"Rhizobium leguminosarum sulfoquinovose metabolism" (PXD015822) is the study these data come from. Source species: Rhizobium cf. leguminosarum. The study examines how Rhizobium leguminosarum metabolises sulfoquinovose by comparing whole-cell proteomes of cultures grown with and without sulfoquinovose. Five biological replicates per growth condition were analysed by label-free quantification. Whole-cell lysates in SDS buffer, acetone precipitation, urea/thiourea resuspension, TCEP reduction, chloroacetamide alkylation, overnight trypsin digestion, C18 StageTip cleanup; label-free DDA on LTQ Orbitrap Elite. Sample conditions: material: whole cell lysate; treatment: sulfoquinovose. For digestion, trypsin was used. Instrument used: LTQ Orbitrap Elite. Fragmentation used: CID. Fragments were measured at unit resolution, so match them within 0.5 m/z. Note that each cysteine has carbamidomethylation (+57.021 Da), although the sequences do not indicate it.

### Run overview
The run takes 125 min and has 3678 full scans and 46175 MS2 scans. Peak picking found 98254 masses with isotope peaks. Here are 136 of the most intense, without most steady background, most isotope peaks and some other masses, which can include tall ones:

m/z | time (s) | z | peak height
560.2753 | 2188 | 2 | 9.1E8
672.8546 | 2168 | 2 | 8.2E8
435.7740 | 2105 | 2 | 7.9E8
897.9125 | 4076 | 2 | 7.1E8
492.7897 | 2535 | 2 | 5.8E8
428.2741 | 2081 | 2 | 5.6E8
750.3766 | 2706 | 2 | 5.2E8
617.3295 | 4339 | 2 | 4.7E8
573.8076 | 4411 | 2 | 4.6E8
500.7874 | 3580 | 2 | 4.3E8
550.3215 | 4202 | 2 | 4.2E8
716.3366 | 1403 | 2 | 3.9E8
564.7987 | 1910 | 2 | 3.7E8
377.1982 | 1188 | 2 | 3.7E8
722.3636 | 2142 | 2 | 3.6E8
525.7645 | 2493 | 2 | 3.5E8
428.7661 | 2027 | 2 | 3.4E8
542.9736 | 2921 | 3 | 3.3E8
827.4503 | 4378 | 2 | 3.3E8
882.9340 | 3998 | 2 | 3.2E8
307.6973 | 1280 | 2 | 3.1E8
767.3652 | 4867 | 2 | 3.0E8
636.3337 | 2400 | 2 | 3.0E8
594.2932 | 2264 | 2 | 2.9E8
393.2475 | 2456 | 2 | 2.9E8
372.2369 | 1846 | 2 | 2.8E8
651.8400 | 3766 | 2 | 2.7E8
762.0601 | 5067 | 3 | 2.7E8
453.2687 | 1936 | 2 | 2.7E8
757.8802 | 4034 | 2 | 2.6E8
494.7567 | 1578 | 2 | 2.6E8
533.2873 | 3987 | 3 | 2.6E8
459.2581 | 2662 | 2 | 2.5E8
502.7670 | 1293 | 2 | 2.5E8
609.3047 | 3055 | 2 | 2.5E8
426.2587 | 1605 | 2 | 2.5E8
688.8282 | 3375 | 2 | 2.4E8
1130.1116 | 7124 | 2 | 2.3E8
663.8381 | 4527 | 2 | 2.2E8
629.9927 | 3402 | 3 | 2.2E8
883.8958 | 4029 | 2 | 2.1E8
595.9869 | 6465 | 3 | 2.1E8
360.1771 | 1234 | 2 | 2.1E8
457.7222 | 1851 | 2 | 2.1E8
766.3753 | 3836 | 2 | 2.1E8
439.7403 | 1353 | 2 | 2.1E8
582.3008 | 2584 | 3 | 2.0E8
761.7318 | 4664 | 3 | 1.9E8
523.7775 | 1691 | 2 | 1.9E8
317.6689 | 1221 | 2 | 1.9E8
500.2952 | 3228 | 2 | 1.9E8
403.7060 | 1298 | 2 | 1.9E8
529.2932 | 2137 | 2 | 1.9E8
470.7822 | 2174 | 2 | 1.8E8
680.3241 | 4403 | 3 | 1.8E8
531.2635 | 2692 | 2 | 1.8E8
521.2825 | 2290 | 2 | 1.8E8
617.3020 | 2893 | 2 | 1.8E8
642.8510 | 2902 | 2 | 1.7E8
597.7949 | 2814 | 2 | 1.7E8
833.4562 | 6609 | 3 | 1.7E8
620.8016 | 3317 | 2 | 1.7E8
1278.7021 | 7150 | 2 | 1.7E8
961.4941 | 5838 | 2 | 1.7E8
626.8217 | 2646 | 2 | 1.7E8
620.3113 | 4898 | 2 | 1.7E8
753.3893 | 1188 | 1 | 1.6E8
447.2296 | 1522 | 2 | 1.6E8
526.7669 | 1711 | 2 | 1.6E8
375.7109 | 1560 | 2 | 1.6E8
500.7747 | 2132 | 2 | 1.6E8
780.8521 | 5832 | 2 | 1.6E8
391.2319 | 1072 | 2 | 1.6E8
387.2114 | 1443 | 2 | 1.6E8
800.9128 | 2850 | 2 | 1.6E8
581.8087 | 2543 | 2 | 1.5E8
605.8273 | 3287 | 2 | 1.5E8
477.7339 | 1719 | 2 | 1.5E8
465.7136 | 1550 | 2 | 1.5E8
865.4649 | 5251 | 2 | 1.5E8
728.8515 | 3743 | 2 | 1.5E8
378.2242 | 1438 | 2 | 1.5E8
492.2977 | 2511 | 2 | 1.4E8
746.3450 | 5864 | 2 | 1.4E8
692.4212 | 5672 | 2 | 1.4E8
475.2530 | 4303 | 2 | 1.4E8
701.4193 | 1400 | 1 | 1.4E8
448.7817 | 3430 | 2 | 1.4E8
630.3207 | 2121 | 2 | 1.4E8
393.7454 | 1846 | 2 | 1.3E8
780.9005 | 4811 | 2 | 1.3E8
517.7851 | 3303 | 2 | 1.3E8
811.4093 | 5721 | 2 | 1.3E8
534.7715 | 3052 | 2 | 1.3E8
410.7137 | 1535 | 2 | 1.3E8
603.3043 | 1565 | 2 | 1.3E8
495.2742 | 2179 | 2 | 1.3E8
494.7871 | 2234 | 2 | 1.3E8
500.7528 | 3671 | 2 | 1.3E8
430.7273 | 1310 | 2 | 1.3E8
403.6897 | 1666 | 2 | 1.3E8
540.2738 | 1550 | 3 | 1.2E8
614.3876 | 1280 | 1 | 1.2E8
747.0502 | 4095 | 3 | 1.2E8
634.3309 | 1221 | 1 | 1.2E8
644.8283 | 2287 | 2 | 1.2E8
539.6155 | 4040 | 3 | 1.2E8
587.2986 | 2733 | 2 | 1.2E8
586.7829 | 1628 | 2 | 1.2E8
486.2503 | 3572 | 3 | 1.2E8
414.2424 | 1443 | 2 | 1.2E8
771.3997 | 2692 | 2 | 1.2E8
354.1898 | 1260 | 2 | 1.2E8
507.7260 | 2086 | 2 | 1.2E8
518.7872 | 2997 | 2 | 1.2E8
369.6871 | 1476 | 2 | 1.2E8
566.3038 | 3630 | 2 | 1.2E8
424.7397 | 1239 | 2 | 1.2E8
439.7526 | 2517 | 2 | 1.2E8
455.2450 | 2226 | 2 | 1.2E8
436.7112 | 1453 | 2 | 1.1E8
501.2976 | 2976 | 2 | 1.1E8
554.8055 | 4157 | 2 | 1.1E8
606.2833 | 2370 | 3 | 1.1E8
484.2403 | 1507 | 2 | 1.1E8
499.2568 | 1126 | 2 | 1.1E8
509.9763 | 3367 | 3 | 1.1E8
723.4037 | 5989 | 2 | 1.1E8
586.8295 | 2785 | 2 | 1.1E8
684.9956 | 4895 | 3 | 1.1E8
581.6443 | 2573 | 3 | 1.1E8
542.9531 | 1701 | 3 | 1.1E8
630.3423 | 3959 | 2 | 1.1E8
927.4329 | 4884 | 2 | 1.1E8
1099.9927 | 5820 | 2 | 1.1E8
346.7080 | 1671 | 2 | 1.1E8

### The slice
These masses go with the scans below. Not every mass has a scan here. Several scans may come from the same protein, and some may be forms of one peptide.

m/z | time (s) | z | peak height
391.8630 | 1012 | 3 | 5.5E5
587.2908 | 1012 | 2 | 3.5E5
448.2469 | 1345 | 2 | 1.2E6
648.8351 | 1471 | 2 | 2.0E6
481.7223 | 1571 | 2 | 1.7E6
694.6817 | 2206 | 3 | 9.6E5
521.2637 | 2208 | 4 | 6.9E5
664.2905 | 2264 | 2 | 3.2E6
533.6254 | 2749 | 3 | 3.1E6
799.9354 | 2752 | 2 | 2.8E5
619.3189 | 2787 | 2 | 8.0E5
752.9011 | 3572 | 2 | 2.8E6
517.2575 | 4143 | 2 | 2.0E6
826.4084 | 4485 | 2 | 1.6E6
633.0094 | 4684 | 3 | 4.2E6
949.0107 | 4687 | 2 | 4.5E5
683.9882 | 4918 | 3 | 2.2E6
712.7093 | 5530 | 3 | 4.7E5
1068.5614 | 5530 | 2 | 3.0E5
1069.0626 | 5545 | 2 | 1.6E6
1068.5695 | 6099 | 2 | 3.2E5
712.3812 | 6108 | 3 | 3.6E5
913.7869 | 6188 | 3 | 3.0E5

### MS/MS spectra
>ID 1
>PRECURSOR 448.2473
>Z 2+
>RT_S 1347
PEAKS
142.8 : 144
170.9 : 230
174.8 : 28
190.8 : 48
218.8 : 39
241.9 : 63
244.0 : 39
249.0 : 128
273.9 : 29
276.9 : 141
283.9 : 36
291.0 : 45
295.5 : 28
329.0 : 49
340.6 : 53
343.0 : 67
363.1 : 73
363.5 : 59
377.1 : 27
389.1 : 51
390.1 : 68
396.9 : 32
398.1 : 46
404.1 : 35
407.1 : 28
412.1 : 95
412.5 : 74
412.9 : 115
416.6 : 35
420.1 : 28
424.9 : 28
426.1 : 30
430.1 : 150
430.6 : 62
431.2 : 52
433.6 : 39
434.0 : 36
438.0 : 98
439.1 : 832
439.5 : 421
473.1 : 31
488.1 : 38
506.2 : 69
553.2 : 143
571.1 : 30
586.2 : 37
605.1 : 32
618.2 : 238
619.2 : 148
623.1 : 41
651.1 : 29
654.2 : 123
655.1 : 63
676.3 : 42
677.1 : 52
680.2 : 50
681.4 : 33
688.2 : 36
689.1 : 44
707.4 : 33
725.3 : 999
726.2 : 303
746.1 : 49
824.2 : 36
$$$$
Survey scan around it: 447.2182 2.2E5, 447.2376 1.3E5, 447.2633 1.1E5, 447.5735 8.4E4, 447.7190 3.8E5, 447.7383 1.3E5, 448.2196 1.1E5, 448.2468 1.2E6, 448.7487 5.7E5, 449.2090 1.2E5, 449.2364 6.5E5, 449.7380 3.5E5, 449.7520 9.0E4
Rank 1: AVATYVSGK
Match confidence: very strong
Source protein: Dihydroorotase (A4U53_14530, A0A179BXF9, Rhizobium leguminosarum)
Matched peaks: 170.9: b2 | 276.9: y5²⁺ | 291.0: y3 | 343.0: b4 | 390.1: y4 | 412.9: y8²⁺ | 439.1: precursor-H2O²⁺ | 488.1: b5-H2O | 506.2: b5 | 553.2: y5 | 605.1: b6 | 654.2: y6 | 655.1: y6 isotope | 725.3: y7 | 726.2: y7 isotope

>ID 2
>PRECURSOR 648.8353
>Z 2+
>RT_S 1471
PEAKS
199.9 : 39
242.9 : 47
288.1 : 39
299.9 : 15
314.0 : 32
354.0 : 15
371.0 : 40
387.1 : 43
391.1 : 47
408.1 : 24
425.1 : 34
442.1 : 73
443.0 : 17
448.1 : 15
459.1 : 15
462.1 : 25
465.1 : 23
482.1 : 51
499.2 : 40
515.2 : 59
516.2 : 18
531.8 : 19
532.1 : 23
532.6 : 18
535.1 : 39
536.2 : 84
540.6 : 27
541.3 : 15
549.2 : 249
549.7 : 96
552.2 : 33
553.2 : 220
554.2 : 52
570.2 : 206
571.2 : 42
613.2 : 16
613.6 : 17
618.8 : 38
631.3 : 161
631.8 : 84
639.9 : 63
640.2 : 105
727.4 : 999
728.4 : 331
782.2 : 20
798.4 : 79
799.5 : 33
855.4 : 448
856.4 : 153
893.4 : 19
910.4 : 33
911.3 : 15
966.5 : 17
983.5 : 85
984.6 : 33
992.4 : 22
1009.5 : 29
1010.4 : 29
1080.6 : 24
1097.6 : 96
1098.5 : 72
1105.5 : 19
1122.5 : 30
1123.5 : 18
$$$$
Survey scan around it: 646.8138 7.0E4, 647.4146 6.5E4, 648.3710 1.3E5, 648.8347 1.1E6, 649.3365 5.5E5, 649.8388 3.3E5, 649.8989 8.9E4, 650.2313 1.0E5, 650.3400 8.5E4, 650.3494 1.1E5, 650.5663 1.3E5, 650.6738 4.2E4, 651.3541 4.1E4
Rank 1: AQNQGAPDGAVIR
Match confidence: very strong
Source protein: Dihydroorotase (A4U53_14530, A0A179BXF9, Rhizobium leguminosarum)
Matched peaks: 199.9: b2 | 288.1: y2 | 314.0: b3 | 387.1: y3 | 425.1: b4-NH3 | 442.1: b4 | 443.0: b4 isotope | 482.1: b5-NH3 | 499.2: b5 | 515.2: y5 | 516.2: y5 isotope | 549.2: y11²⁺ | 552.2: b6-H2O | 553.2: b6-NH3 | 554.2: b6-NH3 isotope | 570.2: b6 | 571.2: b6 isotope | 639.9: precursor-H2O²⁺ | 727.4: y7 | 728.4: y7 isotope | 782.2: b8 | 798.4: y8 | 799.5: y8 isotope | 855.4: y9 | 856.4: y9 isotope | 910.4: b10 | 911.3: b10 isotope | 983.5: y10 | 984.6: y10 isotope | 992.4: b11-NH3 | 1009.5: b11 | 1097.6: y11 | 1098.5: y11 isotope | 1105.5: b12-NH3 | 1122.5: b12 | 1123.5: b12 isotope

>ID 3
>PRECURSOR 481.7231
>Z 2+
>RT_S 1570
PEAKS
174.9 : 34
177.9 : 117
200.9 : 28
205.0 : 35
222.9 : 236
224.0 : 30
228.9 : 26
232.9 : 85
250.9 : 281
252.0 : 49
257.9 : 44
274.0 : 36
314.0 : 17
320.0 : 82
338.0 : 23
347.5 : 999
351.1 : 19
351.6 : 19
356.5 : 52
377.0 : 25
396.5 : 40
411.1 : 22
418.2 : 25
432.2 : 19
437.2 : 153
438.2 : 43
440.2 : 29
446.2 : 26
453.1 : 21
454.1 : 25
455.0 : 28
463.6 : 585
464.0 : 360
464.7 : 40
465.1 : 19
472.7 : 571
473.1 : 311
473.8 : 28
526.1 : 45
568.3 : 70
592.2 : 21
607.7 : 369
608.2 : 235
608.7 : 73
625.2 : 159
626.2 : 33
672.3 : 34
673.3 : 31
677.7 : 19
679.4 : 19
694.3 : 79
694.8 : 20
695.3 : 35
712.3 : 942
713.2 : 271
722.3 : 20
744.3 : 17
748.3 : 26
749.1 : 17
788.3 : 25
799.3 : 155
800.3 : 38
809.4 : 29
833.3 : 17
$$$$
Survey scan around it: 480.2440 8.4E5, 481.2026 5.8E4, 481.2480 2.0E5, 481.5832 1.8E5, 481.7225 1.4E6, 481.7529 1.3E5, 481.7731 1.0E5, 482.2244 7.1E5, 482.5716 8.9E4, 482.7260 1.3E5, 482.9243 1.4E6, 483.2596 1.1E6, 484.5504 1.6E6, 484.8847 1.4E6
Rank 1: YSSGMYVR
Match confidence: very strong
Source protein: Lipopolysaccharide transport system ATP-binding protein (GGE66_001176, A0A7X0DT85, Rhizobium leguminosarum)
Matched peaks: 174.9: y1 | 222.9: a2 | 232.9: b2-H2O | 250.9: b2 | 274.0: y2 | 320.0: b3-H2O | 338.0: b3 | 377.0: b4-H2O | 437.2: y3 | 438.2: y3 isotope | 472.7: precursor-H2O²⁺ | 526.1: b5 | 568.3: y4 | 608.2: y5-NH3 | 625.2: y5 | 626.2: y5 isotope | 694.3: y6-H2O | 712.3: y6 | 713.2: y6 isotope | 788.3: b7 | 799.3: y7 | 800.3: y7 isotope

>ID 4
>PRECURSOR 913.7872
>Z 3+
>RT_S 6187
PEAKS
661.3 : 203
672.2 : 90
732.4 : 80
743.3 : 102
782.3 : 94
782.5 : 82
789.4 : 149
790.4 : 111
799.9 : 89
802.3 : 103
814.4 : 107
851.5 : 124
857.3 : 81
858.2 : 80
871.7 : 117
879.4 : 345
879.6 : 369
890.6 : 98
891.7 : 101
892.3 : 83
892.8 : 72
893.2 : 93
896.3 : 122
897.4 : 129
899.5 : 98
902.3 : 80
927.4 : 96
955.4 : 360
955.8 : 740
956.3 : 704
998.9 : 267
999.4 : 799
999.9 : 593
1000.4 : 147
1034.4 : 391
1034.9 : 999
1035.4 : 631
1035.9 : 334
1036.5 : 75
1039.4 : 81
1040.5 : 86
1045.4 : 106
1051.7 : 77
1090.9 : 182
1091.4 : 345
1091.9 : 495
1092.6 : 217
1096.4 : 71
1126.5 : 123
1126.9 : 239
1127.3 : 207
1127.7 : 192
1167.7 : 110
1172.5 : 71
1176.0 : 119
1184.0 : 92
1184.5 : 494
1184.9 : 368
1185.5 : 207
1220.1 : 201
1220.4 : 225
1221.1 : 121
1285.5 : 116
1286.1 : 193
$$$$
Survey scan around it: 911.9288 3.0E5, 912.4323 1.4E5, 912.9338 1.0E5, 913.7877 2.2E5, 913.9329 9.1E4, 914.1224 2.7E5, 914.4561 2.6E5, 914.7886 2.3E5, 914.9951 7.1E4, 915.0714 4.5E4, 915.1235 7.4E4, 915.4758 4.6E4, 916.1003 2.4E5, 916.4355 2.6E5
Rank 1: VAMADALASGAIDIIVSSHDPQDVDTK
Match confidence: strong
Source protein: Dihydroorotase (A4U53_14530, A0A179BXF9, Rhizobium leguminosarum)
Matched peaks: 672.2: b7 | 743.3: b8 | 799.9: b17²⁺ | 802.3: y7 | 891.7: y16²⁺ | 899.5: y8-H2O | 955.8: y18²⁺ | 999.4: y19²⁺ | 1034.9: y20²⁺ | 1091.4: y21²⁺ | 1126.9: y22²⁺ | 1184.5: y23²⁺ | 1285.5: y25²⁺

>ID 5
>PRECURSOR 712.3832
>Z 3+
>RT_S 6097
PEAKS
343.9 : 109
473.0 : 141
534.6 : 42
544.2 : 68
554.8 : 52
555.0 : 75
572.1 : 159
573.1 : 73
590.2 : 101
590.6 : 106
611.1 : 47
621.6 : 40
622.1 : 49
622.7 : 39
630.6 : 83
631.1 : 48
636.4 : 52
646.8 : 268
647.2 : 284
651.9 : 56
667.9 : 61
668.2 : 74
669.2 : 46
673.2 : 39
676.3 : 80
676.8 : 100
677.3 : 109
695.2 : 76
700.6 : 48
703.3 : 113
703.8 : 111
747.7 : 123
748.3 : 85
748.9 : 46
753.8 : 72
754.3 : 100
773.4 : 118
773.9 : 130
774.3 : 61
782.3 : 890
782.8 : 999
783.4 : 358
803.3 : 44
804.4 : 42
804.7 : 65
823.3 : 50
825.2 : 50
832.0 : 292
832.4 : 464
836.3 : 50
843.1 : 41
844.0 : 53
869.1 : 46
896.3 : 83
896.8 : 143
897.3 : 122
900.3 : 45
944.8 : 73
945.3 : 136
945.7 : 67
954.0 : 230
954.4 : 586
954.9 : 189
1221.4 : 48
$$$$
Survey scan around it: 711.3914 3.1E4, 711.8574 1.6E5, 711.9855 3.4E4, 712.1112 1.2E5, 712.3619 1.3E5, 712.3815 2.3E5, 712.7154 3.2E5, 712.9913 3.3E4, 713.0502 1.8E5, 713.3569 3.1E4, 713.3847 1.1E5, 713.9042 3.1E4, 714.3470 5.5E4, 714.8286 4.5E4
Rank 1: NLDEVGTIIAEDGVILAAGHK
Match confidence: strong
Source protein: Dihydroorotase (A4U53_14530, A0A179BXF9, Rhizobium leguminosarum)
Matched peaks: 590.6: y12²⁺ | 647.2: y13²⁺ | 703.8: y14²⁺ | 754.3: y15²⁺ | 773.9: y16-H2O²⁺ | 782.8: y16²⁺ | 832.4: y17²⁺ | 896.8: y18²⁺ | 954.4: y19²⁺

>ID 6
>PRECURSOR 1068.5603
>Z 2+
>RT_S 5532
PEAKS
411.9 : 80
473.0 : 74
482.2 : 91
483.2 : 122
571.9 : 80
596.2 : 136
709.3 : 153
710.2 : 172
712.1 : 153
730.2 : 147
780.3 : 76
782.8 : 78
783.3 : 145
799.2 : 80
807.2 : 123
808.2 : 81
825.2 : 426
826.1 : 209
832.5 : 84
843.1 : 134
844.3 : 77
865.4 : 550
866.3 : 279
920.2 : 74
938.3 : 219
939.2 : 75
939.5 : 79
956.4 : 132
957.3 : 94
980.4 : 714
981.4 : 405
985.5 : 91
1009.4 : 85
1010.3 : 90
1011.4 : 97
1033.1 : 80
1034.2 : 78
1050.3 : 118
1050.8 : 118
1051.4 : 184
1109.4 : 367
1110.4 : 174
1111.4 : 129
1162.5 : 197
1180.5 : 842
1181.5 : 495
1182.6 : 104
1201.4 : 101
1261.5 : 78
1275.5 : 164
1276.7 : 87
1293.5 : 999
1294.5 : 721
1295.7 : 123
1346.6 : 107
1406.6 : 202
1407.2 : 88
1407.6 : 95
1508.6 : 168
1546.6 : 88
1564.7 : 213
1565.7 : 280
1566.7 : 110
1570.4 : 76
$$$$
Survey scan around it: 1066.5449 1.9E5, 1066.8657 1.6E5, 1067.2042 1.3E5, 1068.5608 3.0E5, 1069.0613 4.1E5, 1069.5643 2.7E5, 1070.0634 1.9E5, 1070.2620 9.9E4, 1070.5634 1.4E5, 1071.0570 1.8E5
Rank 1: N[+0.9840]LDEVGTIIAEDGVILAAGHK
Match confidence: strong
Source protein: Dihydroorotase (A4U53_14530, A0A179BXF9, Rhizobium leguminosarum)
Matched peaks: 473.0: b4 | 483.2: y5 | 596.2: y6 | 709.3: y7 | 712.1: b7-H2O | 730.2: b7 | 782.8: y16²⁺ | 825.2: b8-H2O | 826.1: b8-H2O isotope | 832.5: y17²⁺ | 843.1: b8 | 844.3: b8 isotope | 865.4: y9 | 866.3: y9 isotope | 938.3: b9-H2O | 956.4: b9 | 957.3: b9 isotope | 980.4: y10 | 981.4: y10 isotope | 1009.4: b10-H2O | 1010.3: b10-NH3 | 1109.4: y11 | 1110.4: y11 isotope | 1180.5: y12 | 1181.5: y12 isotope | 1275.5: y13-H2O | 1276.7: y13-H2O isotope | 1293.5: y13 | 1294.5: y13 isotope | 1406.6: y14 | 1564.7: y16

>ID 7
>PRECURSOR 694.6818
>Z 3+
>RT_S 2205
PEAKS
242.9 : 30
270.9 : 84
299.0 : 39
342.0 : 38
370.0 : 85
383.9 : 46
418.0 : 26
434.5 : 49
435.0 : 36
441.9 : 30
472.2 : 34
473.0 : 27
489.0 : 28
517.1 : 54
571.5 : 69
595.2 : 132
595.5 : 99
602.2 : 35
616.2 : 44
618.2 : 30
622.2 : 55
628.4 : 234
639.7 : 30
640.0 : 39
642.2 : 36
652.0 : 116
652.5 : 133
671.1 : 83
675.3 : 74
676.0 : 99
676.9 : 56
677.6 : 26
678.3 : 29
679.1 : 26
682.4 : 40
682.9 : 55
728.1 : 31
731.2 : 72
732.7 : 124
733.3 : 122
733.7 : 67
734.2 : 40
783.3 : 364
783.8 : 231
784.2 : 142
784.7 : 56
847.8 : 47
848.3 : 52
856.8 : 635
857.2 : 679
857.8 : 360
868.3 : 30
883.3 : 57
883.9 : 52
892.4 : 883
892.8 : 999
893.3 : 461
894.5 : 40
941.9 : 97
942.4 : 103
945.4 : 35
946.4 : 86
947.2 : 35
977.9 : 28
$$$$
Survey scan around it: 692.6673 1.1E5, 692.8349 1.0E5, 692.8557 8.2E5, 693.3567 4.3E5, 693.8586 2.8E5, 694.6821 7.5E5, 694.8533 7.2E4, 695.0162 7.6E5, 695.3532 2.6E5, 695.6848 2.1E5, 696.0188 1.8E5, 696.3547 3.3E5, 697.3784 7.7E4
Rank 1: AGAVAFTDAHSSVHDTQVLR
Match confidence: very strong
Source protein: Dihydroorotase (A4U53_14530, A0A179BXF9, Rhizobium leguminosarum)
Matched peaks: 299.0: b4 | 370.0: b5 | 517.1: b6 | 595.2: y16³⁺ | 616.2: y5 | 618.2: b7 | 628.4: y17³⁺ | 639.7: y11²⁺ | 652.0: y18³⁺ | 671.1: y19³⁺ | 675.3: y12²⁺ | 731.2: y6 | 732.7: y13²⁺ | 733.3: b8 | 783.3: y14²⁺ | 857.2: y15²⁺ | 868.3: y7 | 892.8: y16²⁺ | 942.4: y17²⁺

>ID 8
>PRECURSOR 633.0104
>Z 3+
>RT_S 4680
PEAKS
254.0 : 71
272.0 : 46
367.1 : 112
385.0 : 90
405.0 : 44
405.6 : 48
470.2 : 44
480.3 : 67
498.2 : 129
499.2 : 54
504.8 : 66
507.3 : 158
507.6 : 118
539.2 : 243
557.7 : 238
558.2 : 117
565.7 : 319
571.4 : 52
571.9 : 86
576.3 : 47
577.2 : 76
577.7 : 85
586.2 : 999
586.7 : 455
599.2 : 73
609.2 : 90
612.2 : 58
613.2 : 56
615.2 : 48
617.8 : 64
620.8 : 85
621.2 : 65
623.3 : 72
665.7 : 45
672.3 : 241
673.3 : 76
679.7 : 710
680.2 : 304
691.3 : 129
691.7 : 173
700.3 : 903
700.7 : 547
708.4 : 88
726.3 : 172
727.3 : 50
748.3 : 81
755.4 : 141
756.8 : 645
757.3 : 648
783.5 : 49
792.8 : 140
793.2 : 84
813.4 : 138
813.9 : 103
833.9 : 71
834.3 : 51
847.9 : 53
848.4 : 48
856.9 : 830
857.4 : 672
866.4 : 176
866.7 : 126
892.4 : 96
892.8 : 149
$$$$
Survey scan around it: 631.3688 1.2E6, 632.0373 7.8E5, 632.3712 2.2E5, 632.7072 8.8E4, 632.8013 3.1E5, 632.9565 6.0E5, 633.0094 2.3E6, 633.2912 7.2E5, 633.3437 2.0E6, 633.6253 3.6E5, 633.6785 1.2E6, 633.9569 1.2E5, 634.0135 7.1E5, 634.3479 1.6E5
Rank 1: IASLLEVGTGFHPELTGR
Match confidence: very strong
Source protein: Lipopolysaccharide transport system ATP-binding protein (GGE66_001176, A0A7X0DT85, Rhizobium leguminosarum)
Matched peaks: 254.0: b3-H2O | 272.0: b3 | 385.0: b4 | 480.3: b5-H2O | 498.2: b5 | 499.2: b5 isotope | 507.3: y9²⁺ | 557.7: y10²⁺ | 571.9: y16³⁺ | 586.2: y11²⁺ | 609.2: b6-H2O | 672.3: y6 | 673.3: y6 isotope | 700.3: y13²⁺ | 708.4: b7-H2O | 726.3: b7 or b14²⁺ | 755.4: a8 | 757.3: y14²⁺ | 783.5: b8 | 813.4: y15²⁺ | 856.9: y16²⁺ | 892.8: y17²⁺

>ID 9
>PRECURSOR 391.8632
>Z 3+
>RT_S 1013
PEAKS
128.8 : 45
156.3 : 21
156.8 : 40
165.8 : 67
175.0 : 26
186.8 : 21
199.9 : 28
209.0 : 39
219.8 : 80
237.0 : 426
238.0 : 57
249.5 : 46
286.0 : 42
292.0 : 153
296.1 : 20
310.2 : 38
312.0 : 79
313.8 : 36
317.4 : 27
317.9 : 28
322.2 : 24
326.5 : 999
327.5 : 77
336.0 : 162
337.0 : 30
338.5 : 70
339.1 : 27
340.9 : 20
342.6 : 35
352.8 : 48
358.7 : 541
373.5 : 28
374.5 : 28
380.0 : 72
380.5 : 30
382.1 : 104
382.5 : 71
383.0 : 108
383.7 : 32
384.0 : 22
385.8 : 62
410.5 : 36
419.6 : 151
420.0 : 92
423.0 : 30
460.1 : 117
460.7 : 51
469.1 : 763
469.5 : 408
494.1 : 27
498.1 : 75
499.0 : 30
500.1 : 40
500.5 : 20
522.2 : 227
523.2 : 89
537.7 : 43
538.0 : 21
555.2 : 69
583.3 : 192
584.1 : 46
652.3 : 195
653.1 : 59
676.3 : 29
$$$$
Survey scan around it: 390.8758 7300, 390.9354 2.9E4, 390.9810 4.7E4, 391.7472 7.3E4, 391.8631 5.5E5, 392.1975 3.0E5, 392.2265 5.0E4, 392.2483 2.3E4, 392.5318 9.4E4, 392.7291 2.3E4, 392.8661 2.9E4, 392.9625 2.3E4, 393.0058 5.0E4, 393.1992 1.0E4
Rank 1: VHVGEPGGEHR
Match confidence: very strong
Source protein: Dihydroorotase (A4U53_14530, A0A179BXF9, Rhizobium leguminosarum)
Matched peaks: 175.0: y1 | 209.0: a2 | 237.0: b2 | 312.0: y2 | 326.5: y6²⁺ | 336.0: b3 | 382.1: y7-H2O²⁺ | 419.6: y8²⁺ | 460.1: y9-H2O²⁺ | 469.1: y9²⁺ | 498.1: y4 | 499.0: y4 isotope | 522.2: b5 | 523.2: b5 isotope | 555.2: y5 | 652.3: y6 | 653.1: y6 isotope | 676.3: b7

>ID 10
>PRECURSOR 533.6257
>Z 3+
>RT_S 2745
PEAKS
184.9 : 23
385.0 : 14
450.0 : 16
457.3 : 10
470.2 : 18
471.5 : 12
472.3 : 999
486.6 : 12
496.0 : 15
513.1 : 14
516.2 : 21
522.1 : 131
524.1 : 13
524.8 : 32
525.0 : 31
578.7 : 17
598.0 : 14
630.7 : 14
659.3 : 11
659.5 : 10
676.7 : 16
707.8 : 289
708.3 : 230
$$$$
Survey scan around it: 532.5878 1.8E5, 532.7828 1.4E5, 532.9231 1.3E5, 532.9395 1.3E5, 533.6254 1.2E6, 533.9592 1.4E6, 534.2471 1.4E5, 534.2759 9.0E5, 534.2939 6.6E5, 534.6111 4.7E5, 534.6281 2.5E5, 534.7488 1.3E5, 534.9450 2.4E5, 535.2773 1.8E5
Rank 1: [-17.0265]-QVAGFARADLDLALR
Match confidence: strong
Source protein: DUF3095 family protein (EV131_10268, A0AAJ3A5C9, Rhizobium laguerreae)
Matched peaks: 472.3: y4 | 522.1: y9²⁺

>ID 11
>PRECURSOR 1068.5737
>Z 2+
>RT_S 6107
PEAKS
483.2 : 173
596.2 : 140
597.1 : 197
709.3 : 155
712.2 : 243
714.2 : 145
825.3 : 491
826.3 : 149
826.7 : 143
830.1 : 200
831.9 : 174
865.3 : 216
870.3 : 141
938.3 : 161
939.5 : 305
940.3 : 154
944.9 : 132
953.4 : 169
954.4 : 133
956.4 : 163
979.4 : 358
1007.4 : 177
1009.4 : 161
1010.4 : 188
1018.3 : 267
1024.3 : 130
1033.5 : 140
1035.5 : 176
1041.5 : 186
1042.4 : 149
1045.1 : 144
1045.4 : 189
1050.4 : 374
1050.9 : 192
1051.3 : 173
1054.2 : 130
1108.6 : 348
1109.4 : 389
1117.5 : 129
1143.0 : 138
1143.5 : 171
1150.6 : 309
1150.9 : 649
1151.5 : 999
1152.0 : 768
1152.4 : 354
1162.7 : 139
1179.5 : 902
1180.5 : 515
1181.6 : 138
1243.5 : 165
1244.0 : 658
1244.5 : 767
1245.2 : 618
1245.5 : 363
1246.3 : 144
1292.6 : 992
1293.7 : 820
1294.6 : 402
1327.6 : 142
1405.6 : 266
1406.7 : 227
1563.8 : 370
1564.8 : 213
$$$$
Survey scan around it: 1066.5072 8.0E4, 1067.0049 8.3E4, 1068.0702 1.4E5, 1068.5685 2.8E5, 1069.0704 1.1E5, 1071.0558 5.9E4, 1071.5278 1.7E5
Rank 1: NLDEVGTIIAEDGVILAAGHK via the M+1 peak
Match confidence: weak
Could also be: N[+0.9840]LDEVGTIIAEDGVILAAGHK (weak)
Deamidation and a 13C precursor both add about 1 Da.
Source protein: Dihydroorotase (A4U53_14530, A0A179BXF9, Rhizobium leguminosarum)
Matched peaks for the first candidate: 483.2: y5 | 596.2: y6 | 709.3: y7 | 712.2: b7-NH3 | 825.3: b8-NH3 | 826.3: b8-NH3 isotope | 865.3: y9 | 938.3: b9-NH3 | 1009.4: b10-NH3 | 1109.4: y11 | 1180.5: y12 | 1181.6: y12 isotope | 1327.6: b13

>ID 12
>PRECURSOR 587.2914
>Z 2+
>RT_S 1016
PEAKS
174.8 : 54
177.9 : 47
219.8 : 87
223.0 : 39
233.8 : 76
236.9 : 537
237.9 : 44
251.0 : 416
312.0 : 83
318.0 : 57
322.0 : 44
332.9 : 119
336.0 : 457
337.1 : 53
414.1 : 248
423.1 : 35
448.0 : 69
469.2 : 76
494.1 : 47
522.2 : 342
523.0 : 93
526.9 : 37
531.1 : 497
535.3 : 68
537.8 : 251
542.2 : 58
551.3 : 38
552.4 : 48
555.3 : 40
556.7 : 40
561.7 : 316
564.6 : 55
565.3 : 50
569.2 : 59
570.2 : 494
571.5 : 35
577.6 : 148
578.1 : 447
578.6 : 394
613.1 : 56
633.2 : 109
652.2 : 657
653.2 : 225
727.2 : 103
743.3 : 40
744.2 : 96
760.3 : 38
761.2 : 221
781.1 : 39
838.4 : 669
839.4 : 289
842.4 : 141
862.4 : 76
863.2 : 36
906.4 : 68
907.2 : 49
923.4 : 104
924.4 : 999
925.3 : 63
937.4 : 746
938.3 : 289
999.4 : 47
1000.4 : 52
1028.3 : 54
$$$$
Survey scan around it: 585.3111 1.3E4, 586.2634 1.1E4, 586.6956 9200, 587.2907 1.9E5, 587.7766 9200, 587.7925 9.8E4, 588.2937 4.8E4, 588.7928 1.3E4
The same neutral mass as scan 9, in a different charge state and at about the same time. Shared peaks include that scan's b2, b3, b5, y1, y2, y5, y6 and y9²⁺.
Rank 1: VHVGEPGGEHR
Match confidence: very strong
Source protein: Dihydroorotase (A4U53_14530, A0A179BXF9, Rhizobium leguminosarum)
Matched peaks: 174.8: y1 | 236.9: b2 | 312.0: y2 | 336.0: b3 | 423.1: y3-H2O | 469.2: y9²⁺ | 522.2: b5 | 537.8: y10²⁺ | 555.3: y5 | 578.1: precursor-H2O²⁺ | 652.2: y6 | 653.2: y6 isotope | 838.4: y8 | 839.4: y8 isotope | 862.4: b9 | 863.2: b9 isotope | 937.4: y9 | 938.3: y9 isotope | 999.4: b10

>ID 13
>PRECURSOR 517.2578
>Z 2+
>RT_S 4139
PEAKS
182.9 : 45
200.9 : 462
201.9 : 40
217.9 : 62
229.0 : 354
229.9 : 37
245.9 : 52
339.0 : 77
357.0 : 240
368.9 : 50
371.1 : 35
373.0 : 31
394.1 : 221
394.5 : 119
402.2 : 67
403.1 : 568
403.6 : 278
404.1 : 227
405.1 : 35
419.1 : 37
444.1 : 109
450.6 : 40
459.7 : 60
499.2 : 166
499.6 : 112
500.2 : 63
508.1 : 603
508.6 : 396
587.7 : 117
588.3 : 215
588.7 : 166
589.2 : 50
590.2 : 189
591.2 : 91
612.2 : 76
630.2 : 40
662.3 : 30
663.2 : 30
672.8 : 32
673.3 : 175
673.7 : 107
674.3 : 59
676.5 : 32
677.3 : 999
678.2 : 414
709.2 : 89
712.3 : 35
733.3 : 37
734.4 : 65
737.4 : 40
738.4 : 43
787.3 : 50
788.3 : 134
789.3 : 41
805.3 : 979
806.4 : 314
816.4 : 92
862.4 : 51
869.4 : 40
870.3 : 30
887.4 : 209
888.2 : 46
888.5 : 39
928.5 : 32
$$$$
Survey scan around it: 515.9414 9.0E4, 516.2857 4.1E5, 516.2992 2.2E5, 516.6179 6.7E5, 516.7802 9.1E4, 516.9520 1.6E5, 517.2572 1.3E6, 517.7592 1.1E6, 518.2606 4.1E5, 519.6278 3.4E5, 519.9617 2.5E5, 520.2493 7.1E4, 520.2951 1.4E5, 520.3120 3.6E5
Rank 1: DLQSWWAK
Match confidence: very strong
Source protein: Lipopolysaccharide transport system ATP-binding protein (GGE66_001176, A0A7X0DT85, Rhizobium leguminosarum)
Matched peaks: 200.9: a2 | 217.9: y2 | 229.0: b2 | 357.0: b3 | 394.1: y6-H2O²⁺ | 403.1: y6²⁺ | 444.1: b4 | 459.7: y7²⁺ | 508.1: precursor-H2O²⁺ | 590.2: y4 | 591.2: y4 isotope | 612.2: b5-H2O | 630.2: b5 | 677.3: y5 | 678.2: y5 isotope | 787.3: y6-H2O | 788.3: y6-NH3 or a6 | 805.3: y6 | 806.4: y6 isotope | 816.4: b6 | 869.4: b7-H2O | 887.4: b7 | 888.2: b7 isotope

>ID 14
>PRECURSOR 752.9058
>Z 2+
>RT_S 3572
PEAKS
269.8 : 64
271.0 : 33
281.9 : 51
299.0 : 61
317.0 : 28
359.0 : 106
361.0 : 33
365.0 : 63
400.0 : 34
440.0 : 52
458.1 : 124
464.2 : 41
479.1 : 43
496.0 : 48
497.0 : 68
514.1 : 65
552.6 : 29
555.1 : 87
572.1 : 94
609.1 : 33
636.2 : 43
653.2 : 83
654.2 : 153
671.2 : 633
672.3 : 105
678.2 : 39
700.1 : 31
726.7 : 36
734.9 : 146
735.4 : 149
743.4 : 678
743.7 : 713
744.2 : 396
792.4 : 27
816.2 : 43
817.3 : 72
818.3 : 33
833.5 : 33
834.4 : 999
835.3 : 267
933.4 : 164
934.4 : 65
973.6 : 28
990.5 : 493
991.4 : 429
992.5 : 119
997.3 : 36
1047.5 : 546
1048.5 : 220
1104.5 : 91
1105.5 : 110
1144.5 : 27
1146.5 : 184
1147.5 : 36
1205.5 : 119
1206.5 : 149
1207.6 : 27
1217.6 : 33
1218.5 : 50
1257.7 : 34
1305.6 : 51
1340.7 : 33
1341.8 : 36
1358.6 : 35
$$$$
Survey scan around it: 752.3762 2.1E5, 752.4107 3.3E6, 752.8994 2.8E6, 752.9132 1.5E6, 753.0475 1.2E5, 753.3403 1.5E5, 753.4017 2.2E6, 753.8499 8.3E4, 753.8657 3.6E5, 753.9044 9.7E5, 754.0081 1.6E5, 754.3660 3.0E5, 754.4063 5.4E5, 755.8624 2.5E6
Rank 1: DTAAVNVYPAAAITK
Match confidence: moderate
Could also be: DTAAVNVYPAAALTK (very weak)
Mass alone cannot separate the I and L versions.
Source protein: Dihydroorotase (A4U53_14530, A0A179BXF9, Rhizobium leguminosarum)
Matched peaks for the first candidate: 359.0: b4 | 361.0: y3 | 440.0: b5-H2O | 458.1: b5 | 555.1: b6-NH3 | 572.1: b6 | 653.2: b7-H2O or y7-H2O | 654.2: b7-NH3 | 671.2: y7 or b7 | 743.7: precursor-H2O²⁺ | 816.2: b8-H2O | 834.4: y8 | 835.3: y8 isotope | 933.4: y9 | 934.4: y9 isotope | 1047.5: y10 | 1048.5: y10 isotope | 1144.5: b12 | 1146.5: y11 | 1147.5: y11 isotope | 1217.6: y12 | 1340.7: b14-H2O | 1358.6: b14

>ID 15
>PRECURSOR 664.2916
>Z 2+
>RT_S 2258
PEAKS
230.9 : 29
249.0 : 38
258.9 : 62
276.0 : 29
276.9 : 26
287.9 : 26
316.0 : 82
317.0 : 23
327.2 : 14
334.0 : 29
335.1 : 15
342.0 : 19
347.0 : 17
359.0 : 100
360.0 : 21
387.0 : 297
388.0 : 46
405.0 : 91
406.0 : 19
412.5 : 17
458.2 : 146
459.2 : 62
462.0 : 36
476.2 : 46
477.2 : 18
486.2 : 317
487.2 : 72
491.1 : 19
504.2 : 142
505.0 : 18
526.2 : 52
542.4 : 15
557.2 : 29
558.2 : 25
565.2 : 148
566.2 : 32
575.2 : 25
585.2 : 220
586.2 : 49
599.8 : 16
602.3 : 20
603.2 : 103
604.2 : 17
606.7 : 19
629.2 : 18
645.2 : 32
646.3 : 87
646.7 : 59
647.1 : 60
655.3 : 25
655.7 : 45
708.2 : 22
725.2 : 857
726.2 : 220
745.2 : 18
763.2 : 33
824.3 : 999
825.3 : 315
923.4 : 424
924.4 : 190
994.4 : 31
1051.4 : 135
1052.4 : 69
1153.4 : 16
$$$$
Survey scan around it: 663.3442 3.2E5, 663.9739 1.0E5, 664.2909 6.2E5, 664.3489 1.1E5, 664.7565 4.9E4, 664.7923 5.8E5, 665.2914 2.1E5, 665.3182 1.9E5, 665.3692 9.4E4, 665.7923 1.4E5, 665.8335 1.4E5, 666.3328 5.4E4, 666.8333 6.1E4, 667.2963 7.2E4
Rank 1: EFGAVVCCETR
Match confidence: very strong
Source protein: a variant or close relative of Dihydroorotase (A4U53_14530, A0A179BXF9, Rhizobium leguminosarum)
Matched peaks: 249.0: a2 | 276.0: y2 | 316.0: b3-H2O | 334.0: b3 | 387.0: b4-H2O | 388.0: b4-H2O isotope | 405.0: b4 or y3 | 476.2: a5 | 486.2: b5-H2O | 504.2: b5 | 505.0: b5 isotope | 526.2: y9²⁺ | 565.2: y4 | 566.2: y4 isotope | 585.2: b6-H2O | 586.2: b6-H2O isotope | 603.2: b6 | 604.2: b6 isotope | 655.3: precursor-H2O²⁺ | 708.2: y5-NH3 | 725.2: y5 | 726.2: y5 isotope | 763.2: b7 | 824.3: y6 | 825.3: y6 isotope | 923.4: y7 | 924.4: y7 isotope | 994.4: y8 | 1051.4: y9 | 1052.4: b9 | 1153.4: b10

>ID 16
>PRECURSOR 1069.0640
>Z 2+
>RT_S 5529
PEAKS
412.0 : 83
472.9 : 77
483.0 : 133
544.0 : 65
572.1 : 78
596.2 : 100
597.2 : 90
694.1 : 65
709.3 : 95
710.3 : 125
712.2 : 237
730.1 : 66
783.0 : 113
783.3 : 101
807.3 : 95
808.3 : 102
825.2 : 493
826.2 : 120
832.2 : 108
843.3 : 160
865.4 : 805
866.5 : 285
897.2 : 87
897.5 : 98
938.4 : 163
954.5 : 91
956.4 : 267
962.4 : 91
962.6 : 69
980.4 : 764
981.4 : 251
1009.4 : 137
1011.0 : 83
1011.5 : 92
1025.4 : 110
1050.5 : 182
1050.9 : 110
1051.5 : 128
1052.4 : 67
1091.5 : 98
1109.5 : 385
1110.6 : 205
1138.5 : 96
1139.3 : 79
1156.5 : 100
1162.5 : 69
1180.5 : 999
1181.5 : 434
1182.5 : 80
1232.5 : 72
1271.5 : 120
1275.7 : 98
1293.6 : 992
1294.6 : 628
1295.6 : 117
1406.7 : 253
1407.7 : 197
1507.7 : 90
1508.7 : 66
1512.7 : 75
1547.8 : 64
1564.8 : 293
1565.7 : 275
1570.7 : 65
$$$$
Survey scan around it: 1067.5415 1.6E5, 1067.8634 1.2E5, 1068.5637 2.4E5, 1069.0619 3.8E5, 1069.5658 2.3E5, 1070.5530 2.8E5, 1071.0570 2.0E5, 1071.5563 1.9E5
Rank 1: N[+0.9840]LDEVGTIIAEDGVILAAGHK via the M+1 peak
Match confidence: strong
Source protein: Dihydroorotase (A4U53_14530, A0A179BXF9, Rhizobium leguminosarum)
Matched peaks: 412.0: y4 | 472.9: b4 | 483.0: y5 | 544.0: a5 | 572.1: b5 | 596.2: y6 | 709.3: y7 | 712.2: b7-H2O | 730.1: b7 | 783.0: y16²⁺ | 808.3: y8 | 825.2: b8-H2O | 843.3: b8 | 865.4: y9 | 866.5: y9 isotope | 897.2: y18²⁺ | 938.4: b9-H2O | 954.5: y19²⁺ | 956.4: b9 | 962.4: y10-H2O | 980.4: y10 | 981.4: y10 isotope | 1009.4: b10-H2O | 1011.5: y20²⁺ | 1091.5: y11-H2O | 1109.5: y11 | 1110.6: y11 isotope | 1138.5: b11-H2O | 1139.3: b11-H2O isotope | 1156.5: b11 | 1162.5: y12-H2O | 1180.5: y12 | 1181.5: y12 isotope | 1271.5: b12 | 1293.6: y13 | 1294.6: y13 isotope | 1406.7: y14 | 1407.7: y14 isotope | 1507.7: y15 | 1508.7: y15 isotope | 1512.7: a15 | 1547.8: y16-NH3 | 1564.8: y16 | 1565.7: y16 isotope

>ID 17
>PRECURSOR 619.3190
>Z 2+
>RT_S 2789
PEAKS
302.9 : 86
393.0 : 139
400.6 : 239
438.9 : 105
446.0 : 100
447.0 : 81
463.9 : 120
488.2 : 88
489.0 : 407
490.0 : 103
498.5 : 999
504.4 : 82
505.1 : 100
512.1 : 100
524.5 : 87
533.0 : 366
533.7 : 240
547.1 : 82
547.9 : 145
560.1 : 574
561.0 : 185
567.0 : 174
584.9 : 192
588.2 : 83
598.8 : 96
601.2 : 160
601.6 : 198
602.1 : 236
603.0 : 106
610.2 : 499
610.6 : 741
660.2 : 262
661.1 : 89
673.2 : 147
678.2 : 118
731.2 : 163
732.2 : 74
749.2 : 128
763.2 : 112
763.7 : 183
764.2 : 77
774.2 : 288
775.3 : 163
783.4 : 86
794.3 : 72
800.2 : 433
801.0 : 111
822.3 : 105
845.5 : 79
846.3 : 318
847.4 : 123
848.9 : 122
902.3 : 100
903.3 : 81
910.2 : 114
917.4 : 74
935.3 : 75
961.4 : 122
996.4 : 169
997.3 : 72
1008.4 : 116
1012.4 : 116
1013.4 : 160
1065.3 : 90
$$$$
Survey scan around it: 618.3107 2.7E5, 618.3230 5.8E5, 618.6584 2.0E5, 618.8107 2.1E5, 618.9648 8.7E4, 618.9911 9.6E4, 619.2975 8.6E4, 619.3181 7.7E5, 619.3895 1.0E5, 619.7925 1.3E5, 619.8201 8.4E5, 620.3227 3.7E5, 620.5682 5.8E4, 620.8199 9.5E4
Rank 1: ATYGATIAWQR
Match confidence: very strong
Source protein: Peroxiredoxin (ELI03_09840, A0A4Q8XYH9, Rhizobium leguminosarum)
Matched peaks: 302.9: y2 | 393.0: b4 | 446.0: b5-H2O | 463.9: b5 | 489.0: y3 | 490.0: y3 isotope | 533.0: y9²⁺ | 547.1: b6-H2O | 560.1: y4 | 561.0: y4 isotope | 610.6: precursor-H2O²⁺ | 660.2: b7-H2O | 661.1: b7-H2O isotope | 673.2: y5 | 678.2: b7 | 731.2: b8-H2O | 732.2: b8-H2O isotope | 749.2: b8 | 774.2: y6 | 775.3: y6 isotope | 845.5: y7 | 902.3: y8 | 917.4: b9-H2O | 935.3: b9 | 1065.3: y9

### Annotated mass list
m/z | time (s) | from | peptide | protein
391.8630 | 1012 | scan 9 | VHVGEPGGEHR | Dihydroorotase (A0A179BXF9)
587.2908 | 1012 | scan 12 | VHVGEPGGEHR | Dihydroorotase (A0A179BXF9)
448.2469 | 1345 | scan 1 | AVATYVSGK | Dihydroorotase (A0A179BXF9)
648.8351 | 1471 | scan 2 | AQNQGAPDGAVIR | Dihydroorotase (A0A179BXF9)
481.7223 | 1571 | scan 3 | YSSGMYVR | Lipopolysaccharide transport system ATP-binding protein (A0A7X0DT85)
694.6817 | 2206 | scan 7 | AGAVAFTDAHSSVHDTQVLR | Dihydroorotase (A0A179BXF9)
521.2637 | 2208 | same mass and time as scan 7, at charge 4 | AGAVAFTDAHSSVHDTQVLR | Dihydroorotase (A0A179BXF9)
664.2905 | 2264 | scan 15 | EFGAVVCCETR | a variant or close relative of Dihydroorotase (A0A179BXF9)
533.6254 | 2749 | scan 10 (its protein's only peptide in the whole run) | [-17.0265]-QVAGFARADLDLALR | DUF3095 family protein (A0AAJ3A5C9) (rests on one peptide)
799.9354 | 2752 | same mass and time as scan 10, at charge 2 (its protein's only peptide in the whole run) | [-17.0265]-QVAGFARADLDLALR | DUF3095 family protein (A0AAJ3A5C9) (rests on one peptide)
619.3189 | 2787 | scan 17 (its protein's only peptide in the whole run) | ATYGATIAWQR | Peroxiredoxin (A0A4Q8XYH9) (rests on one peptide)
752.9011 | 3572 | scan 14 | DTAAVNVYPAAAITK (I or L uncertain) | Dihydroorotase (A0A179BXF9)
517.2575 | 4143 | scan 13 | DLQSWWAK | Lipopolysaccharide transport system ATP-binding protein (A0A7X0DT85)
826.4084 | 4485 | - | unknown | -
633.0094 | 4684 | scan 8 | IASLLEVGTGFHPELTGR | Lipopolysaccharide transport system ATP-binding protein (A0A7X0DT85)
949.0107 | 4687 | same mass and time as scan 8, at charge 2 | IASLLEVGTGFHPELTGR | Lipopolysaccharide transport system ATP-binding protein (A0A7X0DT85)
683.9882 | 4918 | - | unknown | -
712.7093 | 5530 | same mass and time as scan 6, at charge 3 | N[+0.9840]LDEVGTIIAEDGVILAAGHK | Dihydroorotase (A0A179BXF9)
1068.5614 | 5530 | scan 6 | N[+0.9840]LDEVGTIIAEDGVILAAGHK | Dihydroorotase (A0A179BXF9)
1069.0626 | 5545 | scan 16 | N[+0.9840]LDEVGTIIAEDGVILAAGHK via the M+1 peak | Dihydroorotase (A0A179BXF9)
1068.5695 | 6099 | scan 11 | NLDEVGTIIAEDGVILAAGHK via the M+1 peak (uncertain) | Dihydroorotase (A0A179BXF9)
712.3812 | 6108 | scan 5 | NLDEVGTIIAEDGVILAAGHK | Dihydroorotase (A0A179BXF9)
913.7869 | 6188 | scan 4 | VAMADALASGAIDIIVSSHDPQDVDTK | Dihydroorotase (A0A179BXF9)

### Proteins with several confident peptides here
- Scans 1, 2, 4, 5, 6, 7, 9, 11, 12, 14, 15 and 16: 8 peptides of Dihydroorotase (A4U53_14530, A0A179BXF9, Rhizobium leguminosarum) or of its close relatives.
- Scans 3, 8 and 13: 3 peptides of Lipopolysaccharide transport system ATP-binding protein (GGE66_001176, A0A7X0DT85, Rhizobium leguminosarum). These scans cover residues 28-35, 114-131 and 172-179 of its 439 residues.